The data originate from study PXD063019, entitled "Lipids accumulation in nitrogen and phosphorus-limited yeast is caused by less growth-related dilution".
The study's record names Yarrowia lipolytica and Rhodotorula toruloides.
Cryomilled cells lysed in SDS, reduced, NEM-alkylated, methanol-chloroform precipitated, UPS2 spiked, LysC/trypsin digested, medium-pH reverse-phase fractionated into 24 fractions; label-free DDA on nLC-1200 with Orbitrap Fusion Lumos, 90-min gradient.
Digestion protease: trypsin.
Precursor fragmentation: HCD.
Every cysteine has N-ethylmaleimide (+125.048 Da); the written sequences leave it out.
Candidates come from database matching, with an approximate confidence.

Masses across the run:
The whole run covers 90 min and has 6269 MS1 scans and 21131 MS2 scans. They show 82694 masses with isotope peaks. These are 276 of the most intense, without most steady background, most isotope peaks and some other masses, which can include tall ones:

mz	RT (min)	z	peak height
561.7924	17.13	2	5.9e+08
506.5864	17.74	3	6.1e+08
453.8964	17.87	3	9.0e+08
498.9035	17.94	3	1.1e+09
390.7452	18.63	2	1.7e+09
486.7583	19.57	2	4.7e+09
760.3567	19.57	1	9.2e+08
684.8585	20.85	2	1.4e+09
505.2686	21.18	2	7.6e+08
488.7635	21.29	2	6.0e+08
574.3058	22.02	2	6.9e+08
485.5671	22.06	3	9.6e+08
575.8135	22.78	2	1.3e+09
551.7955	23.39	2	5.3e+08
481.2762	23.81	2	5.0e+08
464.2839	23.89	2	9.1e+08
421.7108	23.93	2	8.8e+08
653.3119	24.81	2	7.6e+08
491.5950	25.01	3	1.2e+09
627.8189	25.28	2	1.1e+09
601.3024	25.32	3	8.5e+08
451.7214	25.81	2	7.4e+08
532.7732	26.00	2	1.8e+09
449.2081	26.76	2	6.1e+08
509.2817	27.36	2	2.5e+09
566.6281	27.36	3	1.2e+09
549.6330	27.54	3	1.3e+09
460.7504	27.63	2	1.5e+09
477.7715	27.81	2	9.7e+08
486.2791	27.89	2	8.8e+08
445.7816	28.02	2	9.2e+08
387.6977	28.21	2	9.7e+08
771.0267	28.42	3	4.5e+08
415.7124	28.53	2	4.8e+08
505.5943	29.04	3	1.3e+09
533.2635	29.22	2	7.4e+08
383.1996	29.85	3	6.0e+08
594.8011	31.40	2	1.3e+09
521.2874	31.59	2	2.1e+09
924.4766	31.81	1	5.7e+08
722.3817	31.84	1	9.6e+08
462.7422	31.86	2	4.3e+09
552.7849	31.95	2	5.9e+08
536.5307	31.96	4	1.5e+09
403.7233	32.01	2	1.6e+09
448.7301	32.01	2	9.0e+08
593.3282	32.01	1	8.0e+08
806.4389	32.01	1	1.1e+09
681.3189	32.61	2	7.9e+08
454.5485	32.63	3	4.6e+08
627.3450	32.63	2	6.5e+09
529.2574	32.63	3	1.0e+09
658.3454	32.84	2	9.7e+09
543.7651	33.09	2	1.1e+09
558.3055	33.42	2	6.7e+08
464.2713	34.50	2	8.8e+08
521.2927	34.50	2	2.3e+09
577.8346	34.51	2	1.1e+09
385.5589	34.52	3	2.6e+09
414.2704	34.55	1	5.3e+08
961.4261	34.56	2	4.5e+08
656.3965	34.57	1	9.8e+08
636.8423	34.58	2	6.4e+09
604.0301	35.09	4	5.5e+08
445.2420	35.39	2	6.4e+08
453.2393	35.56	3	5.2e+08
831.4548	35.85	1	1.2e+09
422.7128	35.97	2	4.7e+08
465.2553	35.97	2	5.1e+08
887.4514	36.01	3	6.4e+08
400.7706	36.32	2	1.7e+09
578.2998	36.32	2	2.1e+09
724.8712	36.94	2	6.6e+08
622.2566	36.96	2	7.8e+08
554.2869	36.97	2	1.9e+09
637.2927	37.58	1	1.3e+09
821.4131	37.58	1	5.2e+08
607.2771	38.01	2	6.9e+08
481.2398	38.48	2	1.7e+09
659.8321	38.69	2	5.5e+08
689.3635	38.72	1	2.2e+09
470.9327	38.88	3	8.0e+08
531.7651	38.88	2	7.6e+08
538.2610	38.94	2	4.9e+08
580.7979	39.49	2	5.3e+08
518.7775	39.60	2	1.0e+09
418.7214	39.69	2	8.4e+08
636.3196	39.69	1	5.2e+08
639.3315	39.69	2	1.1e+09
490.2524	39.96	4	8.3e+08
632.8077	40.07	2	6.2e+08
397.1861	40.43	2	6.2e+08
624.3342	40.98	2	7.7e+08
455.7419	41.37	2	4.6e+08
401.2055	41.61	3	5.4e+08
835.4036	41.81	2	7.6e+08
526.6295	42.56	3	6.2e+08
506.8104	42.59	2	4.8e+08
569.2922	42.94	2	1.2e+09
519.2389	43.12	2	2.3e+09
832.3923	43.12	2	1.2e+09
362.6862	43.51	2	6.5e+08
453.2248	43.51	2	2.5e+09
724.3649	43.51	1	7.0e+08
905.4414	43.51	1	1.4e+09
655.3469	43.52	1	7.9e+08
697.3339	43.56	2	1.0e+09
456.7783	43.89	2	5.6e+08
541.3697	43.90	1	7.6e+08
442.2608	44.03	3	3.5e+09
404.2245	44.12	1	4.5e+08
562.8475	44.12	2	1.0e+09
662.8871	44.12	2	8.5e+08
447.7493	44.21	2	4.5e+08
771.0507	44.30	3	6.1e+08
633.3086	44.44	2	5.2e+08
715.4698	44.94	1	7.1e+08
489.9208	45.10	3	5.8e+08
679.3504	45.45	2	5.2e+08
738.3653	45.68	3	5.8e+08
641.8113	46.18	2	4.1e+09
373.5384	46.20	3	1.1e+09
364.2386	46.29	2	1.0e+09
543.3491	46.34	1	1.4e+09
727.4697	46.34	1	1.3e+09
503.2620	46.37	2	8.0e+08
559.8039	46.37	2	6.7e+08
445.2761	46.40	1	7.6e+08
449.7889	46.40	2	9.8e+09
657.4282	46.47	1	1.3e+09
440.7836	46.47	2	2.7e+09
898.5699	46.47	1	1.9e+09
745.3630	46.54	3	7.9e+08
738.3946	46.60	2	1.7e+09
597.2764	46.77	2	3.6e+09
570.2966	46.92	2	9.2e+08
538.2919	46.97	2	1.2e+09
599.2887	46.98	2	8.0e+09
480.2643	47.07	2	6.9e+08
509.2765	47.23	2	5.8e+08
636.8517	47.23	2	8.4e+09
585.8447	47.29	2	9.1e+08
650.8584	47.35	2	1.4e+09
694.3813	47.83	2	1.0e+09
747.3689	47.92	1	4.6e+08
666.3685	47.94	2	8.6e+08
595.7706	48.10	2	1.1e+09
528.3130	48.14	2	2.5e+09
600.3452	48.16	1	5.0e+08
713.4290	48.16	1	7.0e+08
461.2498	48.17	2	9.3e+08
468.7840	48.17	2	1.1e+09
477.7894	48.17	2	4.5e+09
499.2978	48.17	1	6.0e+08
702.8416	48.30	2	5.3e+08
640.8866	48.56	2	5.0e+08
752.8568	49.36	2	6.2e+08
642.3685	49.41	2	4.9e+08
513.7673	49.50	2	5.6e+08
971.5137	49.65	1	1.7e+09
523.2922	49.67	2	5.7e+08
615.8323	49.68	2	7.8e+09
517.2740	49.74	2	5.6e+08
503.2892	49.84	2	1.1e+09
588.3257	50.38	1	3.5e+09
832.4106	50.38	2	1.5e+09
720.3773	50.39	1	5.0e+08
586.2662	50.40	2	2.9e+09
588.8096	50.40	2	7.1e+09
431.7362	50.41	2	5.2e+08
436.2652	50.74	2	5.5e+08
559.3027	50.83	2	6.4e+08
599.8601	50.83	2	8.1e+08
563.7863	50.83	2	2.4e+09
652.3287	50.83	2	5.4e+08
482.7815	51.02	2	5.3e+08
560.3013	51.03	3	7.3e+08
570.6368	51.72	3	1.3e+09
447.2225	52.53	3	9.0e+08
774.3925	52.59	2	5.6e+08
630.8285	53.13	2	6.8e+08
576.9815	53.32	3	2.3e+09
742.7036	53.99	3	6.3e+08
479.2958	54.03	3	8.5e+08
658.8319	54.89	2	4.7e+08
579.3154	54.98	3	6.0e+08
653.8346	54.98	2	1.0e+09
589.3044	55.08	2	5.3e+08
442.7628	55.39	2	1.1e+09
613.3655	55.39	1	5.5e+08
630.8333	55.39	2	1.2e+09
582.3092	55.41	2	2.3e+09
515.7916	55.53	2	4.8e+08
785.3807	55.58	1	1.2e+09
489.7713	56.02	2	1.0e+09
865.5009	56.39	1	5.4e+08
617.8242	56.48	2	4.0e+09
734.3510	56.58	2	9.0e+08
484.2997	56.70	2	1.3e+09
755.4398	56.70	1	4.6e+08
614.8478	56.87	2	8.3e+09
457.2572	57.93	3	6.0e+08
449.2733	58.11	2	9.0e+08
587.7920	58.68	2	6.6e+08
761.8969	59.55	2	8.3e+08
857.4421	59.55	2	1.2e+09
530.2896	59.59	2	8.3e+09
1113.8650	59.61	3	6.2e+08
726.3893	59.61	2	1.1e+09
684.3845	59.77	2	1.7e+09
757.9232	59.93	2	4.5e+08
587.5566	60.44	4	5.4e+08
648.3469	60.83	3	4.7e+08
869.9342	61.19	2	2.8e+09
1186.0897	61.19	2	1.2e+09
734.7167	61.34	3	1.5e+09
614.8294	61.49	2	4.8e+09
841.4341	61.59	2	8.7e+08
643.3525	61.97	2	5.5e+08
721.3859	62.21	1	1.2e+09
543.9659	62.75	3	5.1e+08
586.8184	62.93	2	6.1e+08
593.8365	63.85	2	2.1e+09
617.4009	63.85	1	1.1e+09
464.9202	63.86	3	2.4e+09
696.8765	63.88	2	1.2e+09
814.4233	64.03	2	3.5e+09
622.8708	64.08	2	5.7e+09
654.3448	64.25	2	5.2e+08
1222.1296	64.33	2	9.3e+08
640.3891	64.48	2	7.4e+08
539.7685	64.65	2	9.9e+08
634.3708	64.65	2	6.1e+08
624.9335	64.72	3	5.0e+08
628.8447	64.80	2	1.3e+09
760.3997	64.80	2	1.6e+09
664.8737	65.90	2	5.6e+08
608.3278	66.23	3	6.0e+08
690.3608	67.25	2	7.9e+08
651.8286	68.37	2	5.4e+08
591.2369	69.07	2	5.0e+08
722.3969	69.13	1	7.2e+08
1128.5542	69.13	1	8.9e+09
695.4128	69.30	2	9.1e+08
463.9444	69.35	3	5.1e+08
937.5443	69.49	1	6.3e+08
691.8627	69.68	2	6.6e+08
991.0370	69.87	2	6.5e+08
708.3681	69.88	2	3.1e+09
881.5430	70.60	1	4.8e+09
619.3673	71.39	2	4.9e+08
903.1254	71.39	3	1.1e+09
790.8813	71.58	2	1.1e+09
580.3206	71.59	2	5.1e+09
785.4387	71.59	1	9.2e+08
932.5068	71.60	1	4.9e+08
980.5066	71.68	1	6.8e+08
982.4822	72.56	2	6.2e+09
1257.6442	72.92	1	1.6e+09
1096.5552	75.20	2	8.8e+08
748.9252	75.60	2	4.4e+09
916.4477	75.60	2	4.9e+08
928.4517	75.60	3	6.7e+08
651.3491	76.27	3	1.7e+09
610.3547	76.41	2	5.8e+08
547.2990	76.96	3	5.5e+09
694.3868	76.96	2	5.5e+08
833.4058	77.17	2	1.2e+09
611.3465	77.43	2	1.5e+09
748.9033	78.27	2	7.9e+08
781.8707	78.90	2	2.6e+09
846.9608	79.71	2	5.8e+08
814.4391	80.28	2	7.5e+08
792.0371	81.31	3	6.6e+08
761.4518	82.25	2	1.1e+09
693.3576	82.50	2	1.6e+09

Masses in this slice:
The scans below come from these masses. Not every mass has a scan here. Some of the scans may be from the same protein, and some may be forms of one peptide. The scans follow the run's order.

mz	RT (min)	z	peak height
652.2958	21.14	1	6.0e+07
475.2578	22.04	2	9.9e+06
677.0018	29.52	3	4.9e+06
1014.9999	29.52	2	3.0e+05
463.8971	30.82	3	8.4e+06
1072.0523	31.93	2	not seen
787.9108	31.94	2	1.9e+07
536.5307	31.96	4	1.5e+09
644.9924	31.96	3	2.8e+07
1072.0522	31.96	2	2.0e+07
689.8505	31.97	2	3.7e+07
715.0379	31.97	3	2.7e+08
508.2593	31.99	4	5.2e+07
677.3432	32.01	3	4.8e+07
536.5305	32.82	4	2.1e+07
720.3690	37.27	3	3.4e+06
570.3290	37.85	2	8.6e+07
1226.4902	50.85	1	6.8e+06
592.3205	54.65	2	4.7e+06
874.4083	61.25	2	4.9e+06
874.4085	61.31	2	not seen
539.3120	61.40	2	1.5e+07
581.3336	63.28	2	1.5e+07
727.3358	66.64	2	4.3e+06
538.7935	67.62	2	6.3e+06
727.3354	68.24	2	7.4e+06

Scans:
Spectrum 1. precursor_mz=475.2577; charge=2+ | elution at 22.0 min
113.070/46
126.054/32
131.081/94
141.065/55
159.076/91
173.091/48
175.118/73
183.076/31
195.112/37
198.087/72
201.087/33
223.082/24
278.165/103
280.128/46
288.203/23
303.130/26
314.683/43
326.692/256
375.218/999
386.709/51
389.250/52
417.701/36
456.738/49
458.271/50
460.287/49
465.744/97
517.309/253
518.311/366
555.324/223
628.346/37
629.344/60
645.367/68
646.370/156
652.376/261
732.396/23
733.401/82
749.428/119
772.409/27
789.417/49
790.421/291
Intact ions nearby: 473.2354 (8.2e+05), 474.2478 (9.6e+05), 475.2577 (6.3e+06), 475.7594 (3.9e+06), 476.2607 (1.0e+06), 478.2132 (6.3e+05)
First choice: EAPPPPVSR
Conf.: high, 90%
Source protein: Muniscin C-terminal mu homology domain-domain containing protein (AAT19DRAFT_10565, A0A2S9ZZ47)
Assignments:
* 175.118 = y1
* 458.271 = y4
* 555.324 = y5
* 278.165 = y5++
* 652.376 = y6
* 326.692 = y6++
* 749.428 = y7
* 375.218 = y7++
* 201.087 = b2
* 732.396 = y7-NH3
* 183.076 = b2-H2O
* 280.128 = b3-H2O
* 173.091 = a2
* 195.112 = PP internal

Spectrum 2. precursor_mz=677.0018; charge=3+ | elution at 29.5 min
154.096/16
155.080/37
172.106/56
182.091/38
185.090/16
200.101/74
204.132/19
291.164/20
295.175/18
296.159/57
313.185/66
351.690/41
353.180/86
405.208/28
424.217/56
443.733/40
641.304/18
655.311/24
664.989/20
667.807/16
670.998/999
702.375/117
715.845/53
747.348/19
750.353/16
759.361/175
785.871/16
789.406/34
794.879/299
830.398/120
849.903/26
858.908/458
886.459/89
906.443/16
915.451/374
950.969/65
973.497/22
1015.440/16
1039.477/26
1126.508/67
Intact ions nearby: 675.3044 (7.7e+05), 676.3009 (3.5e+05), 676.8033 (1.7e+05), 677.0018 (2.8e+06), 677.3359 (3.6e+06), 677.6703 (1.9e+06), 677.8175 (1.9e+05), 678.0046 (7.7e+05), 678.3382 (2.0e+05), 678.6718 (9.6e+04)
First choice: QALGAASGRDESPSPSINSGK
Conf.: very high, 99%
Source protein: AMP-activated protein kinase glycogen-binding domain-containing protein (AAT19DRAFT_14961, A0A2T0A9D1)
Assignments:
* 204.132 = y2
* 291.164 = y3
* 405.208 = y4
* 702.375 = y7
* 351.690 = y7++
* 789.406 = y8
* 886.459 = y9
* 443.733 = y9++
* 973.497 = y10
* 715.845 = y14++
* 759.361 = y15++
* 794.879 = y16++
* 830.398 = y17++
* 858.908 = y18++
* 915.451 = y19++
* 950.969 = y20++
* 200.101 = b2
* 313.185 = b3
* 750.353 = y15-H2O++
* 785.871 = y16-H2O++
* 849.903 = y18-H2O++
* 906.443 = y19-H2O++
* 182.091 = b2-H2O
* 295.175 = b3-H2O
* 296.159 = b3-NH3
* 353.180 = b4-NH3
* 424.217 = b5-NH3
* 1039.477 = b11-NH3
* 1126.508 = b12-NH3
* 655.311 = b14-H2O++
* 747.348 = b16-H2O++
* 172.106 = a2
* 670.998 = prec-H2O+++
* 185.090 = SP internal

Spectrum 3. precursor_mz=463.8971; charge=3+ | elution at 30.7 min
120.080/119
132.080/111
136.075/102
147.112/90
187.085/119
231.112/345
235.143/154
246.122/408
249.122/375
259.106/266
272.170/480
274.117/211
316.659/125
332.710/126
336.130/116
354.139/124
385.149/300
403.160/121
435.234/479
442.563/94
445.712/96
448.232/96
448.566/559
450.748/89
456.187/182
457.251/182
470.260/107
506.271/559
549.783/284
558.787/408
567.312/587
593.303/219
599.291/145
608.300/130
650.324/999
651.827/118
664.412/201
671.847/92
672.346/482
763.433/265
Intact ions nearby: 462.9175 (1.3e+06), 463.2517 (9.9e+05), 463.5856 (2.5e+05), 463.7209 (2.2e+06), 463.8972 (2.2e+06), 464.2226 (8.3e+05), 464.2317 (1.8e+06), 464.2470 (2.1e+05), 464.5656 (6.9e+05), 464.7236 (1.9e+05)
First choice: SWESHPVPPPEK
Conf.: very high, 99%
Source protein: Metallo-beta-lactamase domain-containing protein (FGENESH: predicted gene_9.399, A0A0K3CKH4)
Assignments:
* 147.112 = y1
* 470.260 = y4
* 567.312 = y5
* 763.433 = y7
* 450.748 = y8++
* 558.787 = y10++
* 651.827 = y11++
* 274.117 = b2
* 403.160 = b3
* 549.783 = y10-H2O++
* 385.149 = b3-H2O
* 246.122 = a2
* 336.130 = ESH-H2O internal
* 354.139 = ESH internal

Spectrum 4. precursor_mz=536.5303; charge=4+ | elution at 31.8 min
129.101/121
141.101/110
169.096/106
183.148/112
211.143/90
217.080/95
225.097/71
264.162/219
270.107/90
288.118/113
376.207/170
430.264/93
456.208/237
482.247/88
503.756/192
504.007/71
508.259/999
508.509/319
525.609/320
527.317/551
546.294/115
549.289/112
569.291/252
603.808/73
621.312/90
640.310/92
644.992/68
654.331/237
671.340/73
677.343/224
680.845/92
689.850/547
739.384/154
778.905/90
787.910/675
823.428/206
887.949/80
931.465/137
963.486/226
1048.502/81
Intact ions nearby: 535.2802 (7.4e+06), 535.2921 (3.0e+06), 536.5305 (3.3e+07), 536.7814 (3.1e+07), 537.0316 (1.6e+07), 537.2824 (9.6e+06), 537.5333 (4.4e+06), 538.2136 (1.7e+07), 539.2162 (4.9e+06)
First choice: LPASEAPVATDKPDSHPPVSK
Conf.: very high, 99%
Source protein: AMP-activated protein kinase glycogen-binding domain-containing protein (AAT19DRAFT_14961, A0A2T0A9D1)
Assignments:
* 430.264 = y4
* 527.317 = y5
* 264.162 = y5++
* 376.207 = y7++
* 963.486 = y9
* 482.247 = y9++
* 546.294 = y10++
* 603.808 = y11++
* 654.331 = y12++
* 689.850 = y13++
* 739.384 = y14++
* 787.910 = y15++
* 525.609 = y15+++
* 823.428 = y16++
* 549.289 = y16+++
* 887.949 = y17++
* 931.465 = y18++
* 621.312 = y18+++
* 644.992 = y19+++
* 677.343 = y20+++
* 508.259 = y20++++
* 211.143 = b2
* 569.291 = b6
* 129.101 = y1-H2O
* 680.845 = y13-H2O++
* 778.905 = y15-H2O++
* 183.148 = a2
* 141.101 = PA-CO internal
* 169.096 = PA internal
* 217.080 = SE internal
* 225.097 = SH internal
* 270.107 = ASE-H2O internal
* 288.118 = ASE internal
* 456.208 = DKPD internal
* 508.509 = y20++++ isotope

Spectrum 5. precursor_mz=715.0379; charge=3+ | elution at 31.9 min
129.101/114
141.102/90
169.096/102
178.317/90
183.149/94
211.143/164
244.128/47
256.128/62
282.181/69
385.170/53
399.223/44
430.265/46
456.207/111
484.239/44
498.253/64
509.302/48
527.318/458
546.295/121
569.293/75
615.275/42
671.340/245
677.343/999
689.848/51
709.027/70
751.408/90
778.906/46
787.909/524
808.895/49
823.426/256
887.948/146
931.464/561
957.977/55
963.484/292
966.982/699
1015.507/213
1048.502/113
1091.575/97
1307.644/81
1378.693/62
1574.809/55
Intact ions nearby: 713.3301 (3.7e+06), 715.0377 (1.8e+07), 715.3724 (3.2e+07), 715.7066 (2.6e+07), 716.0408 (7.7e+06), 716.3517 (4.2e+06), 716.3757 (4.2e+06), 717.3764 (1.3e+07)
The same neutral mass as scan 4, in a different charge state and at about the same time. The peaks in common include that scan's y9, y10++, y13++, y15++, y16++, y17++, y18++ and y20+++.
First choice: LPASEAPVATDKPDSHPPVSK
Conf.: very high, 99%
Source protein: AMP-activated protein kinase glycogen-binding domain-containing protein (AAT19DRAFT_14961, A0A2T0A9D1)
Assignments:
* 430.265 = y4
* 527.318 = y5
* 751.408 = y7
* 963.484 = y9
* 1091.575 = y10
* 546.295 = y10++
* 1307.644 = y12
* 1378.693 = y13
* 689.848 = y13++
* 1574.809 = y15
* 787.909 = y15++
* 823.426 = y16++
* 887.948 = y17++
* 931.464 = y18++
* 966.982 = y19++
* 1015.507 = y20++
* 677.343 = y20+++
* 211.143 = b2
* 282.181 = b3
* 498.253 = b5
* 569.293 = b6
* 808.895 = b16++
* 129.101 = y1-H2O
* 509.302 = y5-H2O
* 778.906 = y15-H2O++
* 957.977 = y19-H2O++
* 183.149 = a2
* 709.027 = prec-H2O+++
* 141.102 = PA-CO internal
* 169.096 = PA internal
* 244.128 = DK internal
* 256.128 = PAS internal
* 385.170 = PASE internal
* 456.207 = DKPD internal
* 484.239 = PVATD internal

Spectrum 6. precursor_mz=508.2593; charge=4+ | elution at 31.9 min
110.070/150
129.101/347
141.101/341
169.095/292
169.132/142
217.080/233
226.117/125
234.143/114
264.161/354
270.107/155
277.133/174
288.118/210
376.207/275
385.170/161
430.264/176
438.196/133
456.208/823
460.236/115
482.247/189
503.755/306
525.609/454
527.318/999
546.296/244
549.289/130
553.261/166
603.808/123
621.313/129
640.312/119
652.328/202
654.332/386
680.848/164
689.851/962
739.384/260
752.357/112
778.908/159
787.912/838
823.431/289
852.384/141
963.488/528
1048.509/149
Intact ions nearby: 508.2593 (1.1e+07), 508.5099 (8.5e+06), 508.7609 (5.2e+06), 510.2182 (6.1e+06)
Compared with scan 5, the neutral mass is about 113.08 Da lighter. The two peak together, so the shorter may have broken off the longer in the ion source. The peaks in common include scan 5's y4, y5, y9, y10++, y13++, y15++ and y16++. Moved by the same mass, divided by the ion's charge: that scan's b3 to 169.095 (b2 here), b5 to 385.170 (b4 here), b6 to 456.208 (b5 here), b16++ to 752.357 (b15++ here).
First choice: PASEAPVATDKPDSHPPVSK
Conf.: very high, 99%
Source protein: AMP-activated protein kinase glycogen-binding domain-containing protein (AAT19DRAFT_14961, A0A2T0A9D1)
Assignments:
* 234.143 = y2
* 430.264 = y4
* 527.318 = y5
* 264.161 = y5++
* 376.207 = y7++
* 963.488 = y9
* 482.247 = y9++
* 546.296 = y10++
* 603.808 = y11++
* 654.332 = y12++
* 689.851 = y13++
* 460.236 = y13+++
* 739.384 = y14++
* 787.912 = y15++
* 525.609 = y15+++
* 823.431 = y16++
* 549.289 = y16+++
* 621.313 = y18+++
* 169.095 = b2
* 385.170 = b4
* 456.208 = b5
* 553.261 = b6
* 652.328 = b7
* 640.312 = b13++
* 752.357 = b15++
* 129.101 = y1-H2O
* 680.848 = y13-H2O++
* 778.908 = y15-H2O++
* 438.196 = b5-H2O
* 141.101 = a2
* 503.755 = prec-H2O++++
* 217.080 = SE internal
* 270.107 = ASE-H2O internal
* 288.118 = ASE internal
* 110.070 = imm(H)

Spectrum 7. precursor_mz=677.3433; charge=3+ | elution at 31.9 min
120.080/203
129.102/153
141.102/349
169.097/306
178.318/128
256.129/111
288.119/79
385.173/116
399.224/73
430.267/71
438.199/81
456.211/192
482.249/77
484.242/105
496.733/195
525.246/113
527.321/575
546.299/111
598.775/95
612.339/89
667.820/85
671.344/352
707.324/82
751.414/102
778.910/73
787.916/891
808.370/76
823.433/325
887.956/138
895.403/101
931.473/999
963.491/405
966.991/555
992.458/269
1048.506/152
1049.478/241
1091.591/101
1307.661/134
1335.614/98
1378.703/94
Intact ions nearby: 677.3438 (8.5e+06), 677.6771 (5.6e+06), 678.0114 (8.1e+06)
Same neutral mass as scan 6, in a different charge state and at about the same time. Shared peaks include scan 6's b5, y4, y5, y9, y9++, y10++, y15++ and y16++.
First choice: PASEAPVATDKPDSHPPVSK
Conf.: very high, 99%
Source protein: AMP-activated protein kinase glycogen-binding domain-containing protein (AAT19DRAFT_14961, A0A2T0A9D1)
Assignments:
* 430.267 = y4
* 527.321 = y5
* 751.414 = y7
* 963.491 = y9
* 482.249 = y9++
* 1091.591 = y10
* 546.299 = y10++
* 1307.661 = y12
* 1378.703 = y13
* 787.916 = y15++
* 823.433 = y16++
* 887.956 = y17++
* 931.473 = y18++
* 966.991 = y19++
* 169.097 = b2
* 256.129 = b3
* 385.173 = b4
* 456.211 = b5
* 129.102 = y1-H2O
* 778.910 = y15-H2O++
* 438.199 = b5-H2O
* 141.102 = a2
* 671.344 = prec-H2O+++
* 288.119 = ASE internal
* 484.242 = PVATD internal
* 612.339 = PVATDK internal

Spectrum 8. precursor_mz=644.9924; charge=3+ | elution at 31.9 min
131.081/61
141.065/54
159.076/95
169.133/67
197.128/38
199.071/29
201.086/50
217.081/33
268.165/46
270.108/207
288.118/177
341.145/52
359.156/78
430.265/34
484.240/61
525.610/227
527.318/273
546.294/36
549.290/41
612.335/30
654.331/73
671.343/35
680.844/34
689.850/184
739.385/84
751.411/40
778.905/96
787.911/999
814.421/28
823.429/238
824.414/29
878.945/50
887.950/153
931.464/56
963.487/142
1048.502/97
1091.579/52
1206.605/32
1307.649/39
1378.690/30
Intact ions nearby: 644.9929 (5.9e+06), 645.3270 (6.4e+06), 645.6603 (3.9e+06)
Relative to scan 7, the neutral mass is about 97.05 Da lighter. Shared peaks include that scan's y10, y10++, y12, y13, y15++, y16++, y17++ and y18++. Shifted by that mass: scan 7's b3 to 159.076 (b2 here), b4 to 288.118 (b3 here), b5 to 359.156 (b4 here).
First choice: ASEAPVATDKPDSHPPVSK
Conf.: very high, 99%
Source protein: AMP-activated protein kinase glycogen-binding domain-containing protein (AAT19DRAFT_14961, A0A2T0A9D1)
Assignments:
* 430.265 = y4
* 527.318 = y5
* 751.411 = y7
* 963.487 = y9
* 1091.579 = y10
* 546.294 = y10++
* 1206.605 = y11
* 1307.649 = y12
* 654.331 = y12++
* 1378.690 = y13
* 689.850 = y13++
* 739.385 = y14++
* 787.911 = y15++
* 823.429 = y16++
* 549.290 = y16+++
* 887.950 = y17++
* 931.464 = y18++
* 159.076 = b2
* 288.118 = b3
* 359.156 = b4
* 680.844 = y13-H2O++
* 778.905 = y15-H2O++
* 814.421 = y16-H2O++
* 878.945 = y17-H2O++
* 141.065 = b2-H2O
* 270.108 = b3-H2O
* 341.145 = b4-H2O
* 131.081 = a2
* 169.133 = PV-CO internal
* 197.128 = PV internal
* 199.071 = SE-H2O internal
* 201.086 = EA internal
* 217.081 = SE internal
* 268.165 = APV internal
* 484.240 = PVATD internal
* 612.335 = PVATDK internal

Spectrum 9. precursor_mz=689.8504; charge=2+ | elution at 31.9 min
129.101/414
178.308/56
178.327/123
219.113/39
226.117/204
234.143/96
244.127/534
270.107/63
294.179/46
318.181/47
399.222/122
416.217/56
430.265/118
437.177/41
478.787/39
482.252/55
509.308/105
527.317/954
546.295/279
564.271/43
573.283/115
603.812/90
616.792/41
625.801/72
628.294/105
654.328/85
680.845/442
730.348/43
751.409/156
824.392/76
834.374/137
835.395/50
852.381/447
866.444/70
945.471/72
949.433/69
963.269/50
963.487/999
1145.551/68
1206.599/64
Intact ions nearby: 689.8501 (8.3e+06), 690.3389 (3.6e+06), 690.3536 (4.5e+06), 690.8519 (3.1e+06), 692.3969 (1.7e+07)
Relative to scan 8, this peptide measures about 554.27 Da lighter. The two peak together, so the shorter may have broken off the longer in the ion source. Recurring here: that scan's y4, y5, y7, y9, y10++, y11 and y12++.
First choice: ATDKPDSHPPVSK
Conf.: very high, 99%
Source protein: AMP-activated protein kinase glycogen-binding domain-containing protein (AAT19DRAFT_14961, A0A2T0A9D1)
Assignments:
* 234.143 = y2
* 430.265 = y4
* 527.317 = y5
* 751.409 = y7
* 866.444 = y8
* 963.487 = y9
* 482.252 = y9++
* 546.295 = y10++
* 1206.599 = y11
* 603.812 = y11++
* 654.328 = y12++
* 416.217 = b4
* 628.294 = b6
* 852.381 = b8
* 949.433 = b9
* 1145.551 = b11
* 573.283 = b11++
* 616.792 = b12++
* 129.101 = y1-H2O
* 509.308 = y5-H2O
* 945.471 = y9-H2O
* 270.107 = b3-H2O
* 834.374 = b8-H2O
* 564.271 = b11-H2O++
* 824.392 = a8
* 680.845 = prec-H2O++
* 244.127 = DK internal
* 294.179 = PPV internal
* 437.177 = PDSH internal

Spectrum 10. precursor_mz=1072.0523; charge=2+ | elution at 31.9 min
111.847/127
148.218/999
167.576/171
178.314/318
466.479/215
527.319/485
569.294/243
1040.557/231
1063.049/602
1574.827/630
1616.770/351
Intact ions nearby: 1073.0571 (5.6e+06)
The same neutral mass as scan 5, in a different charge state and at about the same time. The peaks in common include that scan's b6, y5 and y15.
First choice: LPASEAPVATDKPDSHPPVSK
Conf.: low, 60%
Source protein: AMP-activated protein kinase glycogen-binding domain-containing protein (AAT19DRAFT_14961, A0A2T0A9D1), if the peptide is right
Assignments:
* 527.319 = y5
* 1574.827 = y15
* 569.294 = b6
* 1616.770 = b16
* 1063.049 = prec-H2O++

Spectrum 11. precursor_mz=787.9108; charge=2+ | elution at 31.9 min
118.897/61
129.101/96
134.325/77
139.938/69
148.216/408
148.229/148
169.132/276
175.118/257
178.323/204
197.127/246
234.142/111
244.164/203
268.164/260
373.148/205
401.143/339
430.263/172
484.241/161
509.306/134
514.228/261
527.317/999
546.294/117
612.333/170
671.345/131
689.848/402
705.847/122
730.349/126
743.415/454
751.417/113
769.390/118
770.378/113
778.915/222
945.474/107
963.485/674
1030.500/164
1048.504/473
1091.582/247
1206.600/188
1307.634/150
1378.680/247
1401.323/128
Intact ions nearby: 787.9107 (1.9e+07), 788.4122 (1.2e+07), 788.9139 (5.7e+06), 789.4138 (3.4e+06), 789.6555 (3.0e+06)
Against scan 9, this peptide measures about 196.12 Da heavier. The two peak together, so the shorter may have broken off the longer in the ion source. Recurring here: scan 9's y2, y4, y5, y7, y9, y10++ and y11. Shifted by that mass, divided by the ion's charge: that scan's b4 to 612.333 (b6 here), b8 to 1048.504 (b10 here), b11++ to 671.345 (b13++ here).
First choice: PVATDKPDSHPPVSK
Conf.: very high, 99%
Source protein: AMP-activated protein kinase glycogen-binding domain-containing protein (AAT19DRAFT_14961, A0A2T0A9D1)
Assignments:
* 234.142 = y2
* 430.263 = y4
* 527.317 = y5
* 751.417 = y7
* 963.485 = y9
* 1091.582 = y10
* 546.294 = y10++
* 1206.600 = y11
* 1307.634 = y12
* 1378.680 = y13
* 689.848 = y13++
* 197.127 = b2
* 268.164 = b3
* 484.241 = b5
* 612.333 = b6
* 1048.504 = b10
* 671.345 = b13++
* 129.101 = y1-H2O
* 509.306 = y5-H2O
* 945.474 = y9-H2O
* 1030.500 = b10-H2O
* 705.847 = b14-H2O++
* 169.132 = a2
* 778.915 = prec-H2O++

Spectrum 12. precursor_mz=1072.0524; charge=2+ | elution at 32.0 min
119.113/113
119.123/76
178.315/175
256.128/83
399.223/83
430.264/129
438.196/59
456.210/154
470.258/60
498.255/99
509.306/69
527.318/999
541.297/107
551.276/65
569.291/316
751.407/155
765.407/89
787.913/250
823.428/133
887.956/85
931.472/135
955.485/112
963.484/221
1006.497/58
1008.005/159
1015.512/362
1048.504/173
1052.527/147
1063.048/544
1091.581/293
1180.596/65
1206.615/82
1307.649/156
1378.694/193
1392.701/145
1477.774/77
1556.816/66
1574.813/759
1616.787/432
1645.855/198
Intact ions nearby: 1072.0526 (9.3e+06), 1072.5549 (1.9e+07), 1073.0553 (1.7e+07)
Same neutral mass as scan 5, in a different charge state and at about the same time. The peaks in common include that scan's y12, y13, y15, y15++, y16++, y17++, y18++ and y20++.
First choice: LPASEAPVATDKPDSHPPVSK
Conf.: very high, 99%
Source protein: AMP-activated protein kinase glycogen-binding domain-containing protein (AAT19DRAFT_14961, A0A2T0A9D1)
Assignments:
* 430.264 = y4
* 527.318 = y5
* 751.407 = y7
* 963.484 = y9
* 1091.581 = y10
* 1206.615 = y11
* 1307.649 = y12
* 1378.694 = y13
* 1477.774 = y14
* 1574.813 = y15
* 787.913 = y15++
* 1645.855 = y16
* 823.428 = y16++
* 887.956 = y17++
* 931.472 = y18++
* 1015.512 = y20++
* 498.255 = b5
* 569.291 = b6
* 765.407 = b8
* 1052.527 = b11
* 1392.701 = b14
* 1616.787 = b16
* 955.485 = b19++
* 509.306 = y5-H2O
* 1556.816 = y15-H2O
* 1006.497 = y20-H2O++
* 551.276 = b6-H2O
* 470.258 = a5
* 541.297 = a6
* 1063.048 = prec-H2O++
* 256.128 = PAS internal
* 456.210 = DKPD internal

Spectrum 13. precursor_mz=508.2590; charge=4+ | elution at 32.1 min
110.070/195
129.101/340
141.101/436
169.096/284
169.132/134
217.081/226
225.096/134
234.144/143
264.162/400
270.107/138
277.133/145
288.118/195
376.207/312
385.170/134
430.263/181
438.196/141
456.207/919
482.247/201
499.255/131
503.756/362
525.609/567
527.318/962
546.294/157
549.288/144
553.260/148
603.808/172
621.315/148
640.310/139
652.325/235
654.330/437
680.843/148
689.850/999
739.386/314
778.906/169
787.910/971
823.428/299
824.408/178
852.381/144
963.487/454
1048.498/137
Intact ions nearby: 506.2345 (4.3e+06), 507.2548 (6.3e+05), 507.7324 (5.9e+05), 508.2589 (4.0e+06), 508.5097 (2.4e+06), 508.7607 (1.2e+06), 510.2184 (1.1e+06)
Same neutral mass as scan 7, in a different charge state and at about the same time. Shared peaks include that scan's b5, y4, y5, y9, y9++, y10++, y15++ and y16++.
First choice: PASEAPVATDKPDSHPPVSK
Conf.: very high, 99%
Source protein: AMP-activated protein kinase glycogen-binding domain-containing protein (AAT19DRAFT_14961, A0A2T0A9D1)
Assignments:
* 234.144 = y2
* 430.263 = y4
* 527.318 = y5
* 264.162 = y5++
* 376.207 = y7++
* 963.487 = y9
* 482.247 = y9++
* 546.294 = y10++
* 603.808 = y11++
* 654.330 = y12++
* 689.850 = y13++
* 739.386 = y14++
* 787.910 = y15++
* 525.609 = y15+++
* 823.428 = y16++
* 549.288 = y16+++
* 621.315 = y18+++
* 169.096 = b2
* 385.170 = b4
* 456.207 = b5
* 553.260 = b6
* 652.325 = b7
* 824.408 = b9
* 640.310 = b13++
* 129.101 = y1-H2O
* 680.843 = y13-H2O++
* 778.906 = y15-H2O++
* 438.196 = b5-H2O
* 141.101 = a2
* 503.756 = prec-H2O++++
* 217.081 = SE internal
* 225.096 = SH internal
* 270.107 = ASE-H2O internal
* 288.118 = ASE internal
* 110.070 = imm(H)

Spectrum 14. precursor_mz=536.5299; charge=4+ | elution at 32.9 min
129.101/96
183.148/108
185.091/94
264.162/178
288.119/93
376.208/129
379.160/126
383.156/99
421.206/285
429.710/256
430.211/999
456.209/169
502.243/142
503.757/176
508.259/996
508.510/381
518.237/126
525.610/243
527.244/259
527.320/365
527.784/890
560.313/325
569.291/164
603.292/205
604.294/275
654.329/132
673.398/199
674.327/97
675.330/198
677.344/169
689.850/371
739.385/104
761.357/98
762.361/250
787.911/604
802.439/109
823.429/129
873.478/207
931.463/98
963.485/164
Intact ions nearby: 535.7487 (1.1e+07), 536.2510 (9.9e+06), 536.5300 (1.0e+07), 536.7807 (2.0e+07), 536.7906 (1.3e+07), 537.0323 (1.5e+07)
Same neutral mass as scan 12, at another charge. The peaks in common include scan 12's b6, y5, y9, y15++, y16++ and y18++.
First choice: LPASEAPVATDKPDSHPPVSK
Conf.: very high, 99%
Source protein: AMP-activated protein kinase glycogen-binding domain-containing protein (AAT19DRAFT_14961, A0A2T0A9D1)
Assignments:
* 527.320 = y5
* 264.162 = y5++
* 376.208 = y7++
* 963.485 = y9
* 654.329 = y12++
* 689.850 = y13++
* 739.385 = y14++
* 787.911 = y15++
* 525.610 = y15+++
* 823.429 = y16++
* 931.463 = y18++
* 677.344 = y20+++
* 508.259 = y20++++
* 569.291 = b6
* 129.101 = y1-H2O
* 183.148 = a2
* 288.119 = ASE internal
* 456.209 = DKPD internal
* 508.510 = y20++++ isotope

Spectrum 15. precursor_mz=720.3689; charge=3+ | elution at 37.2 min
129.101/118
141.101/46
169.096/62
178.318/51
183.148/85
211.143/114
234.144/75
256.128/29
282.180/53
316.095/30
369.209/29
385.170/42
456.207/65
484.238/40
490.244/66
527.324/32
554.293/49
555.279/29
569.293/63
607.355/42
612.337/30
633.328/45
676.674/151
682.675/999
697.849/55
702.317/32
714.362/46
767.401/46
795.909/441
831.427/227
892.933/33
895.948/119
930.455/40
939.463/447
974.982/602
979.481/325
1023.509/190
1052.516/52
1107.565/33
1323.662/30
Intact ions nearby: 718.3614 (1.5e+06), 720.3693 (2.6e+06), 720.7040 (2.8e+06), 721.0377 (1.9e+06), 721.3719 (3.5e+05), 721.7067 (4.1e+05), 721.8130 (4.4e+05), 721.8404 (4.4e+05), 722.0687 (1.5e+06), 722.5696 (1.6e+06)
Against scan 4, this peptide measures about 15.99 Da heavier. Shared peaks include scan 4's b2 and b6. Moved by the same mass, divided by the ion's charge: scan 4's y9 to 979.481, y9++ to 490.244, y10++ to 554.293, y13++ to 697.849, y15++ to 795.909.
First choice: LPASEAPVATDKPDSH[Oxidation]PPVSK
Conf.: moderate, 70%
Source protein: AMP-activated protein kinase glycogen-binding domain-containing protein (AAT19DRAFT_14961, A0A2T0A9D1), if the peptide is right
Assignments:
* 234.144 = y2
* 767.401 = y7
* 979.481 = y9
* 490.244 = y9++
* 554.293 = y10++
* 1323.662 = y12
* 697.849 = y13++
* 795.909 = y15++
* 831.427 = y16++
* 895.948 = y17++
* 939.463 = y18++
* 974.982 = y19++
* 1023.509 = y20++
* 682.675 = y20+++
* 211.143 = b2
* 282.180 = b3
* 369.209 = b4
* 569.293 = b6
* 1052.516 = b11
* 129.101 = y1-H2O
* 930.455 = y18-H2O++
* 183.148 = a2
* 714.362 = prec-H2O+++
* 141.101 = PA-CO internal
* 169.096 = PA internal
* 256.128 = PAS internal
* 385.170 = PASE internal
* 456.207 = DKPD internal
* 484.238 = PVATD internal
* 612.337 = PVATDK internal

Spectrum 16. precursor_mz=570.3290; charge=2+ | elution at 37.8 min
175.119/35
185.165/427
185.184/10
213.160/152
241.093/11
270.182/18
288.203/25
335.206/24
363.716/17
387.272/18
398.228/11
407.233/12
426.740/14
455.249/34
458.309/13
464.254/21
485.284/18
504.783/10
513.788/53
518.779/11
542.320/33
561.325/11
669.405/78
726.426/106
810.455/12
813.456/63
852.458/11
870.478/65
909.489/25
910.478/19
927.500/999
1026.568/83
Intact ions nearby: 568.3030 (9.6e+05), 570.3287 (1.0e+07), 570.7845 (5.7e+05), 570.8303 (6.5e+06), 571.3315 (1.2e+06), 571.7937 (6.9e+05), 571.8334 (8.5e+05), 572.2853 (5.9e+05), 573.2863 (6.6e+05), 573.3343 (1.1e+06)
First choice: IVGGSGPNAVIR
Conf.: very high, 99%
Source protein: Proteophosphoglycan ppg4 (FGENESH: predicted gene_15.32, A0A0K3CR01)
Assignments:
* 175.119 = y1
* 288.203 = y2
* 387.272 = y3
* 458.309 = y4
* 669.405 = y6
* 335.206 = y6++
* 726.426 = y7
* 363.716 = y7++
* 813.456 = y8
* 407.233 = y8++
* 870.478 = y9
* 927.500 = y10
* 464.254 = y10++
* 1026.568 = y11
* 513.788 = y11++
* 213.160 = b2
* 270.182 = b3
* 852.458 = b10
* 398.228 = y8-H2O++
* 426.740 = y9-H2O++
* 909.489 = y10-H2O
* 910.478 = y10-NH3
* 455.249 = y10-H2O++
* 504.783 = y11-H2O++
* 185.165 = a2
* 561.325 = prec-H2O++

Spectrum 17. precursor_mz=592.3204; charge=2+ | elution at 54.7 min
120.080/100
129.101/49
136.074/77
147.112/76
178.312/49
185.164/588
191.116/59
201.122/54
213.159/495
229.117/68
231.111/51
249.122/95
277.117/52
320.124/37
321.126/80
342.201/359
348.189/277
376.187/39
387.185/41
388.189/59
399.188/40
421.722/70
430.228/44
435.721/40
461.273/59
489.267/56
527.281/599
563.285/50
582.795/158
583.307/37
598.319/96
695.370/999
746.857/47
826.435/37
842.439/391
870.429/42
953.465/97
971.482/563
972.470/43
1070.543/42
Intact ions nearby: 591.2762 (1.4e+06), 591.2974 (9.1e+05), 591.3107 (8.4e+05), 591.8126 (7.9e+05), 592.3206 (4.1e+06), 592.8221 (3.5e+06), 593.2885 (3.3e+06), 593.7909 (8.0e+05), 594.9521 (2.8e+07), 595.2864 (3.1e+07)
First choice: LVEFPAPPGEK
Conf.: very high, 99%
Source protein: Metallo-beta-lactamase domain-containing protein (FGENESH: predicted gene_9.399, A0A0K3CKH4)
Assignments:
* 147.112 = y1
* 430.228 = y4
* 527.281 = y5
* 598.319 = y6
* 695.370 = y7
* 348.189 = y7++
* 842.439 = y8
* 421.722 = y8++
* 971.482 = y9
* 1070.543 = y10
* 213.159 = b2
* 342.201 = b3
* 489.267 = b4
* 129.101 = y1-H2O
* 953.465 = y9-H2O
* 185.164 = a2
* 461.273 = a4
* 201.122 = VE-CO internal
* 229.117 = VE internal
* 249.122 = EF-CO internal
* 277.117 = EF internal
* 376.187 = VEF internal
* 120.080 = imm(F)

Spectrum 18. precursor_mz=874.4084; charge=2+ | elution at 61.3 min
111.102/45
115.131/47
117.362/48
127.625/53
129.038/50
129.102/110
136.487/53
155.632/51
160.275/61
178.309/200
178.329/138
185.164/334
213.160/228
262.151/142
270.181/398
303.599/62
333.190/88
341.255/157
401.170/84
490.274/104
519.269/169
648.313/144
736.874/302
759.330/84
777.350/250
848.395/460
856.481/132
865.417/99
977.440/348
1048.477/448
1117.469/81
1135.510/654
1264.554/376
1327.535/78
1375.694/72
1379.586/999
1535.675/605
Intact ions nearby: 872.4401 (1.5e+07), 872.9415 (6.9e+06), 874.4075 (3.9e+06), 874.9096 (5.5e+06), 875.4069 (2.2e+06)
First choice: VLGVDESAEAEEWASR
Conf.: very high, 99%
Source protein: Muniscin C-terminal mu homology domain-domain containing protein (AAT19DRAFT_10565, A0A2S9ZZ47)
Assignments:
* 262.151 = y2
* 333.190 = y3
* 519.269 = y4
* 648.313 = y5
* 777.350 = y6
* 848.395 = y7
* 977.440 = y8
* 1048.477 = y9
* 1135.510 = y10
* 1264.554 = y11
* 1379.586 = y12
* 1535.675 = y14
* 213.160 = b2
* 270.181 = b3
* 759.330 = y14-H2O++
* 185.164 = a2
* 865.417 = prec-H2O++
* 401.170 = GVDE internal

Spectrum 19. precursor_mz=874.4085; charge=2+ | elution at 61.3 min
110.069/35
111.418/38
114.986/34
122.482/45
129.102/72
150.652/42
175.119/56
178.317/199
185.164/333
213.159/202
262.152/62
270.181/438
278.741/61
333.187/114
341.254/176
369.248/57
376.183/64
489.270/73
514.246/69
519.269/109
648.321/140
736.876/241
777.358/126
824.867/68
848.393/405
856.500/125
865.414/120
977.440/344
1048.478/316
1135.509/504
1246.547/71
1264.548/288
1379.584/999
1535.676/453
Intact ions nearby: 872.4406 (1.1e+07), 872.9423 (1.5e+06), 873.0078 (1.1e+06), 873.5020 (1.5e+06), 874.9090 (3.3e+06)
The same precursor as scan 18 and at about the same time. Shared peaks include scan 18's y6, y7, y8, y9, y10, y11, y12 and y14.
First choice: VLGVDESAEAEEWASR
Conf.: very high, 99%
Source protein: Muniscin C-terminal mu homology domain-domain containing protein (AAT19DRAFT_10565, A0A2S9ZZ47)
Assignments:
* 175.119 = y1
* 262.152 = y2
* 333.187 = y3
* 519.269 = y4
* 648.321 = y5
* 777.358 = y6
* 848.393 = y7
* 977.440 = y8
* 1048.478 = y9
* 1135.509 = y10
* 1264.548 = y11
* 1379.584 = y12
* 1535.676 = y14
* 824.867 = y15++
* 213.159 = b2
* 270.181 = b3
* 369.248 = b4
* 1246.547 = y11-H2O
* 185.164 = a2
* 341.254 = a4
* 865.414 = prec-H2O++

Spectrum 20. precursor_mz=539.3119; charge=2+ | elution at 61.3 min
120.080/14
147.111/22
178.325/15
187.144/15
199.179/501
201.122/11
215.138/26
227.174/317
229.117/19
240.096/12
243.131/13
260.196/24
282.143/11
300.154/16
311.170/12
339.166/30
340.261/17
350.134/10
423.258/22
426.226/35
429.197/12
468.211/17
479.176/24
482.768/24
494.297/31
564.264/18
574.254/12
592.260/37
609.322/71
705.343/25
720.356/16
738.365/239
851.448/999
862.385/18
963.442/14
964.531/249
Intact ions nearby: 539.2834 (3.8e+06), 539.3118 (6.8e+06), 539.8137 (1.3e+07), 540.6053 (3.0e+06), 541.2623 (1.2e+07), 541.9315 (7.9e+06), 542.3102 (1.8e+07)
First choice: ILLEDAYIK
Conf.: very high, 99%
Source protein: Muniscin C-terminal mu homology domain-domain containing protein (AAT19DRAFT_10565, A0A2S9ZZ47)
Assignments:
* 147.111 = y1
* 260.196 = y2
* 423.258 = y3
* 494.297 = y4
* 609.322 = y5
* 738.365 = y6
* 851.448 = y7
* 426.226 = y7++
* 964.531 = y8
* 482.768 = y8++
* 227.174 = b2
* 340.261 = b3
* 720.356 = y6-H2O
* 199.179 = a2
* 215.138 = LE-CO internal
* 243.131 = LE internal
* 350.134 = DAY internal
* 429.197 = LEDA internal
* 479.176 = EDAY internal

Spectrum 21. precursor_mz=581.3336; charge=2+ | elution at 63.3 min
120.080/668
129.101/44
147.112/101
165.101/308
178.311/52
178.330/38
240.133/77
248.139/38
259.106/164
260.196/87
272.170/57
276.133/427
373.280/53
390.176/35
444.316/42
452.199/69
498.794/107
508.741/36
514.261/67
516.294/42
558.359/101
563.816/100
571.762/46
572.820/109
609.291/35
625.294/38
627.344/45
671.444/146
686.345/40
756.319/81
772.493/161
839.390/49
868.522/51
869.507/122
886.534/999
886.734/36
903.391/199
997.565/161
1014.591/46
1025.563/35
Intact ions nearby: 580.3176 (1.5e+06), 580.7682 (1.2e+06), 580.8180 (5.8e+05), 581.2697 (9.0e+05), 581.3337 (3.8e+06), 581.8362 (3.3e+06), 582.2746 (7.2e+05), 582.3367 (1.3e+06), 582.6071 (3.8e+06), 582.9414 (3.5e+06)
First choice: FQNTLNAILK
Conf.: very high, 99%
Source protein: Glycoside hydrolase family 15 protein (Rt10032_c03g1531, A0A511KDN3)
Assignments:
* 147.112 = y1
* 260.196 = y2
* 373.280 = y3
* 444.316 = y4
* 558.359 = y5
* 671.444 = y6
* 772.493 = y7
* 886.534 = y8
* 1014.591 = y9
* 276.133 = b2
* 390.176 = b3
* 129.101 = y1-H2O
* 868.522 = y8-H2O
* 869.507 = y8-NH3
* 498.794 = y9-H2O++
* 259.106 = b2-NH3
* 248.139 = a2
* 572.820 = prec-NH3++
* 120.080 = imm(F)

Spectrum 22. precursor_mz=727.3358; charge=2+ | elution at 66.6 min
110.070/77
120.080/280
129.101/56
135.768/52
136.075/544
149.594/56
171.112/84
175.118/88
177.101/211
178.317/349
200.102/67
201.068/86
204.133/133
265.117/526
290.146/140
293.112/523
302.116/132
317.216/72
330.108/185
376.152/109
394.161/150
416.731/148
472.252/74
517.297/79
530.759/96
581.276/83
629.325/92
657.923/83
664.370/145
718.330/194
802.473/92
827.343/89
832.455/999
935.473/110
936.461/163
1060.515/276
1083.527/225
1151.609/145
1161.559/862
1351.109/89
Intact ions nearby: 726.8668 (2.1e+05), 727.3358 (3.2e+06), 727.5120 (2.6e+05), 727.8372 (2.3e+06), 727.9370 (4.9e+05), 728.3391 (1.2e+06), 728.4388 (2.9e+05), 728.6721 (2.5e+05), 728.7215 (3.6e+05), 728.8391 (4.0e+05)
First choice: YETCPAFAEIGK
Conf.: very high, 99%
Source protein: Metallo-beta-lactamase domain-containing protein (FGENESH: predicted gene_9.399, A0A0K3CKH4)
Assignments:
* 204.133 = y2
* 317.216 = y3
* 517.297 = y5
* 664.370 = y6
* 832.455 = y8
* 416.731 = y8++
* 1060.515 = y9
* 530.759 = y9++
* 1161.559 = y10
* 581.276 = y10++
* 293.112 = b2
* 394.161 = b3
* 129.101 = y1-H2O
* 376.152 = b3-H2O
* 265.117 = a2
* 718.330 = prec-H2O++
* 171.112 = IG internal
* 629.325 = PAFAEI internal
* 120.080 = imm(F)
* 136.075 = imm(Y)

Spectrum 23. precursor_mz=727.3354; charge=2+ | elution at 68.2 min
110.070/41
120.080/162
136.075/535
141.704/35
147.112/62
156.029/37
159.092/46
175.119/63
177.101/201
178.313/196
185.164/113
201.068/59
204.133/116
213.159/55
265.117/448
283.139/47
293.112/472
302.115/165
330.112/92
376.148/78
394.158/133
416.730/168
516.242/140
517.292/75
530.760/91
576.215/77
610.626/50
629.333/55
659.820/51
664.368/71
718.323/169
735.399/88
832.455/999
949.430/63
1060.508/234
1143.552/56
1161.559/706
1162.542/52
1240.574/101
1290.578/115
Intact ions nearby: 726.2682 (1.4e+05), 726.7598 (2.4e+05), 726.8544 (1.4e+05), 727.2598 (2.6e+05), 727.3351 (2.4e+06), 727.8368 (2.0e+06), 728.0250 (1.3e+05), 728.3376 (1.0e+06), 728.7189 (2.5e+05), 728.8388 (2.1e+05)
Same precursor as scan 22, but 2 min later. Recurring here: that scan's y2, y5, y6, y8, y8++, y9, y9++ and y10.
First choice: YETCPAFAEIGK
Conf.: very high, 99%
Source protein: Metallo-beta-lactamase domain-containing protein (FGENESH: predicted gene_9.399, A0A0K3CKH4)
Assignments:
* 147.112 = y1
* 204.133 = y2
* 517.292 = y5
* 664.368 = y6
* 735.399 = y7
* 832.455 = y8
* 416.730 = y8++
* 1060.508 = y9
* 530.760 = y9++
* 1161.559 = y10
* 1290.578 = y11
* 293.112 = b2
* 394.158 = b3
* 1143.552 = y10-H2O
* 376.148 = b3-H2O
* 265.117 = a2
* 718.323 = prec-H2O++
* 302.115 = TC-CO internal
* 330.112 = TC internal
* 516.242 = PAFAE internal
* 120.080 = imm(F)
* 136.075 = imm(Y)

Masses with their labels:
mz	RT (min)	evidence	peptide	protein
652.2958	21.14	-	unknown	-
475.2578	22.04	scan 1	EAPPPPVSR	Muniscin C-terminal mu homology domain-domain containing protein (A0A2S9ZZ47)
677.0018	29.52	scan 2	QALGAASGRDESPSPSINSGK	AMP-activated protein kinase glycogen-binding domain-containing protein (A0A2T0A9D1)
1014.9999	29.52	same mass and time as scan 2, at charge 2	QALGAASGRDESPSPSINSGK	AMP-activated protein kinase glycogen-binding domain-containing protein (A0A2T0A9D1)
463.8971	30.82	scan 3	SWESHPVPPPEK	Metallo-beta-lactamase domain-containing protein (A0A0K3CKH4)
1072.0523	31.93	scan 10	LPASEAPVATDKPDSHPPVSK (uncertain)	AMP-activated protein kinase glycogen-binding domain-containing protein (A0A2T0A9D1), if the peptide is right
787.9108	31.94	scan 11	PVATDKPDSHPPVSK	AMP-activated protein kinase glycogen-binding domain-containing protein (A0A2T0A9D1)
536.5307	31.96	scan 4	LPASEAPVATDKPDSHPPVSK	AMP-activated protein kinase glycogen-binding domain-containing protein (A0A2T0A9D1)
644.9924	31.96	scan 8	ASEAPVATDKPDSHPPVSK	AMP-activated protein kinase glycogen-binding domain-containing protein (A0A2T0A9D1)
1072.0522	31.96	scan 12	LPASEAPVATDKPDSHPPVSK	AMP-activated protein kinase glycogen-binding domain-containing protein (A0A2T0A9D1)
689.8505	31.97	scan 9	ATDKPDSHPPVSK	AMP-activated protein kinase glycogen-binding domain-containing protein (A0A2T0A9D1)
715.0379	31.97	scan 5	LPASEAPVATDKPDSHPPVSK	AMP-activated protein kinase glycogen-binding domain-containing protein (A0A2T0A9D1)
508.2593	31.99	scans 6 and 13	PASEAPVATDKPDSHPPVSK	AMP-activated protein kinase glycogen-binding domain-containing protein (A0A2T0A9D1)
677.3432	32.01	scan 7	PASEAPVATDKPDSHPPVSK	AMP-activated protein kinase glycogen-binding domain-containing protein (A0A2T0A9D1)
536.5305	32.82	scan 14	LPASEAPVATDKPDSHPPVSK	AMP-activated protein kinase glycogen-binding domain-containing protein (A0A2T0A9D1)
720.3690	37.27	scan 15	LPASEAPVATDKPDSH[Oxidation]PPVSK (uncertain)	AMP-activated protein kinase glycogen-binding domain-containing protein (A0A2T0A9D1), if the peptide is right
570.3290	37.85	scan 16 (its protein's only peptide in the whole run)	IVGGSGPNAVIR	Proteophosphoglycan ppg4 (A0A0K3CR01) (rests on one peptide)
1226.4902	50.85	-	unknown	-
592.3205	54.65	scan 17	LVEFPAPPGEK	Metallo-beta-lactamase domain-containing protein (A0A0K3CKH4)
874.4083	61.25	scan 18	VLGVDESAEAEEWASR	Muniscin C-terminal mu homology domain-domain containing protein (A0A2S9ZZ47)
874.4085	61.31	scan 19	VLGVDESAEAEEWASR	Muniscin C-terminal mu homology domain-domain containing protein (A0A2S9ZZ47)
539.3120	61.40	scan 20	ILLEDAYIK	Muniscin C-terminal mu homology domain-domain containing protein (A0A2S9ZZ47)
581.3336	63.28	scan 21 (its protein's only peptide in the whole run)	FQNTLNAILK	Glycoside hydrolase family 15 protein (A0A511KDN3) (rests on one peptide)
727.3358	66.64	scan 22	YETCPAFAEIGK	Metallo-beta-lactamase domain-containing protein (A0A0K3CKH4)
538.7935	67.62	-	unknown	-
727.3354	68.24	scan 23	YETCPAFAEIGK	Metallo-beta-lactamase domain-containing protein (A0A0K3CKH4)

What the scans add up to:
- Scans 1, 18, 19 and 20: 3 peptides of Muniscin C-terminal mu homology domain-domain containing protein (AAT19DRAFT_10565, A0A2S9ZZ47). These scans cover residues 47-55, 243-258 and 640-648 of its 974 residues.
- Scans 2, 4, 5, 6, 7, 8, 9, 11, 12, 13 and 14: 6 peptides of AMP-activated protein kinase glycogen-binding domain-containing protein (AAT19DRAFT_14961, A0A2T0A9D1). These scans cover residues 524-544 and 720-740 of its 760 residues. Scans 10 and 15 may belong here too.
- Scans 3, 17, 22 and 23: 3 peptides of Metallo-beta-lactamase domain-containing protein (FGENESH: predicted gene_9.399, A0A0K3CKH4). These scans cover residues 83-94, 132-142 and 331-342 of its 439 residues.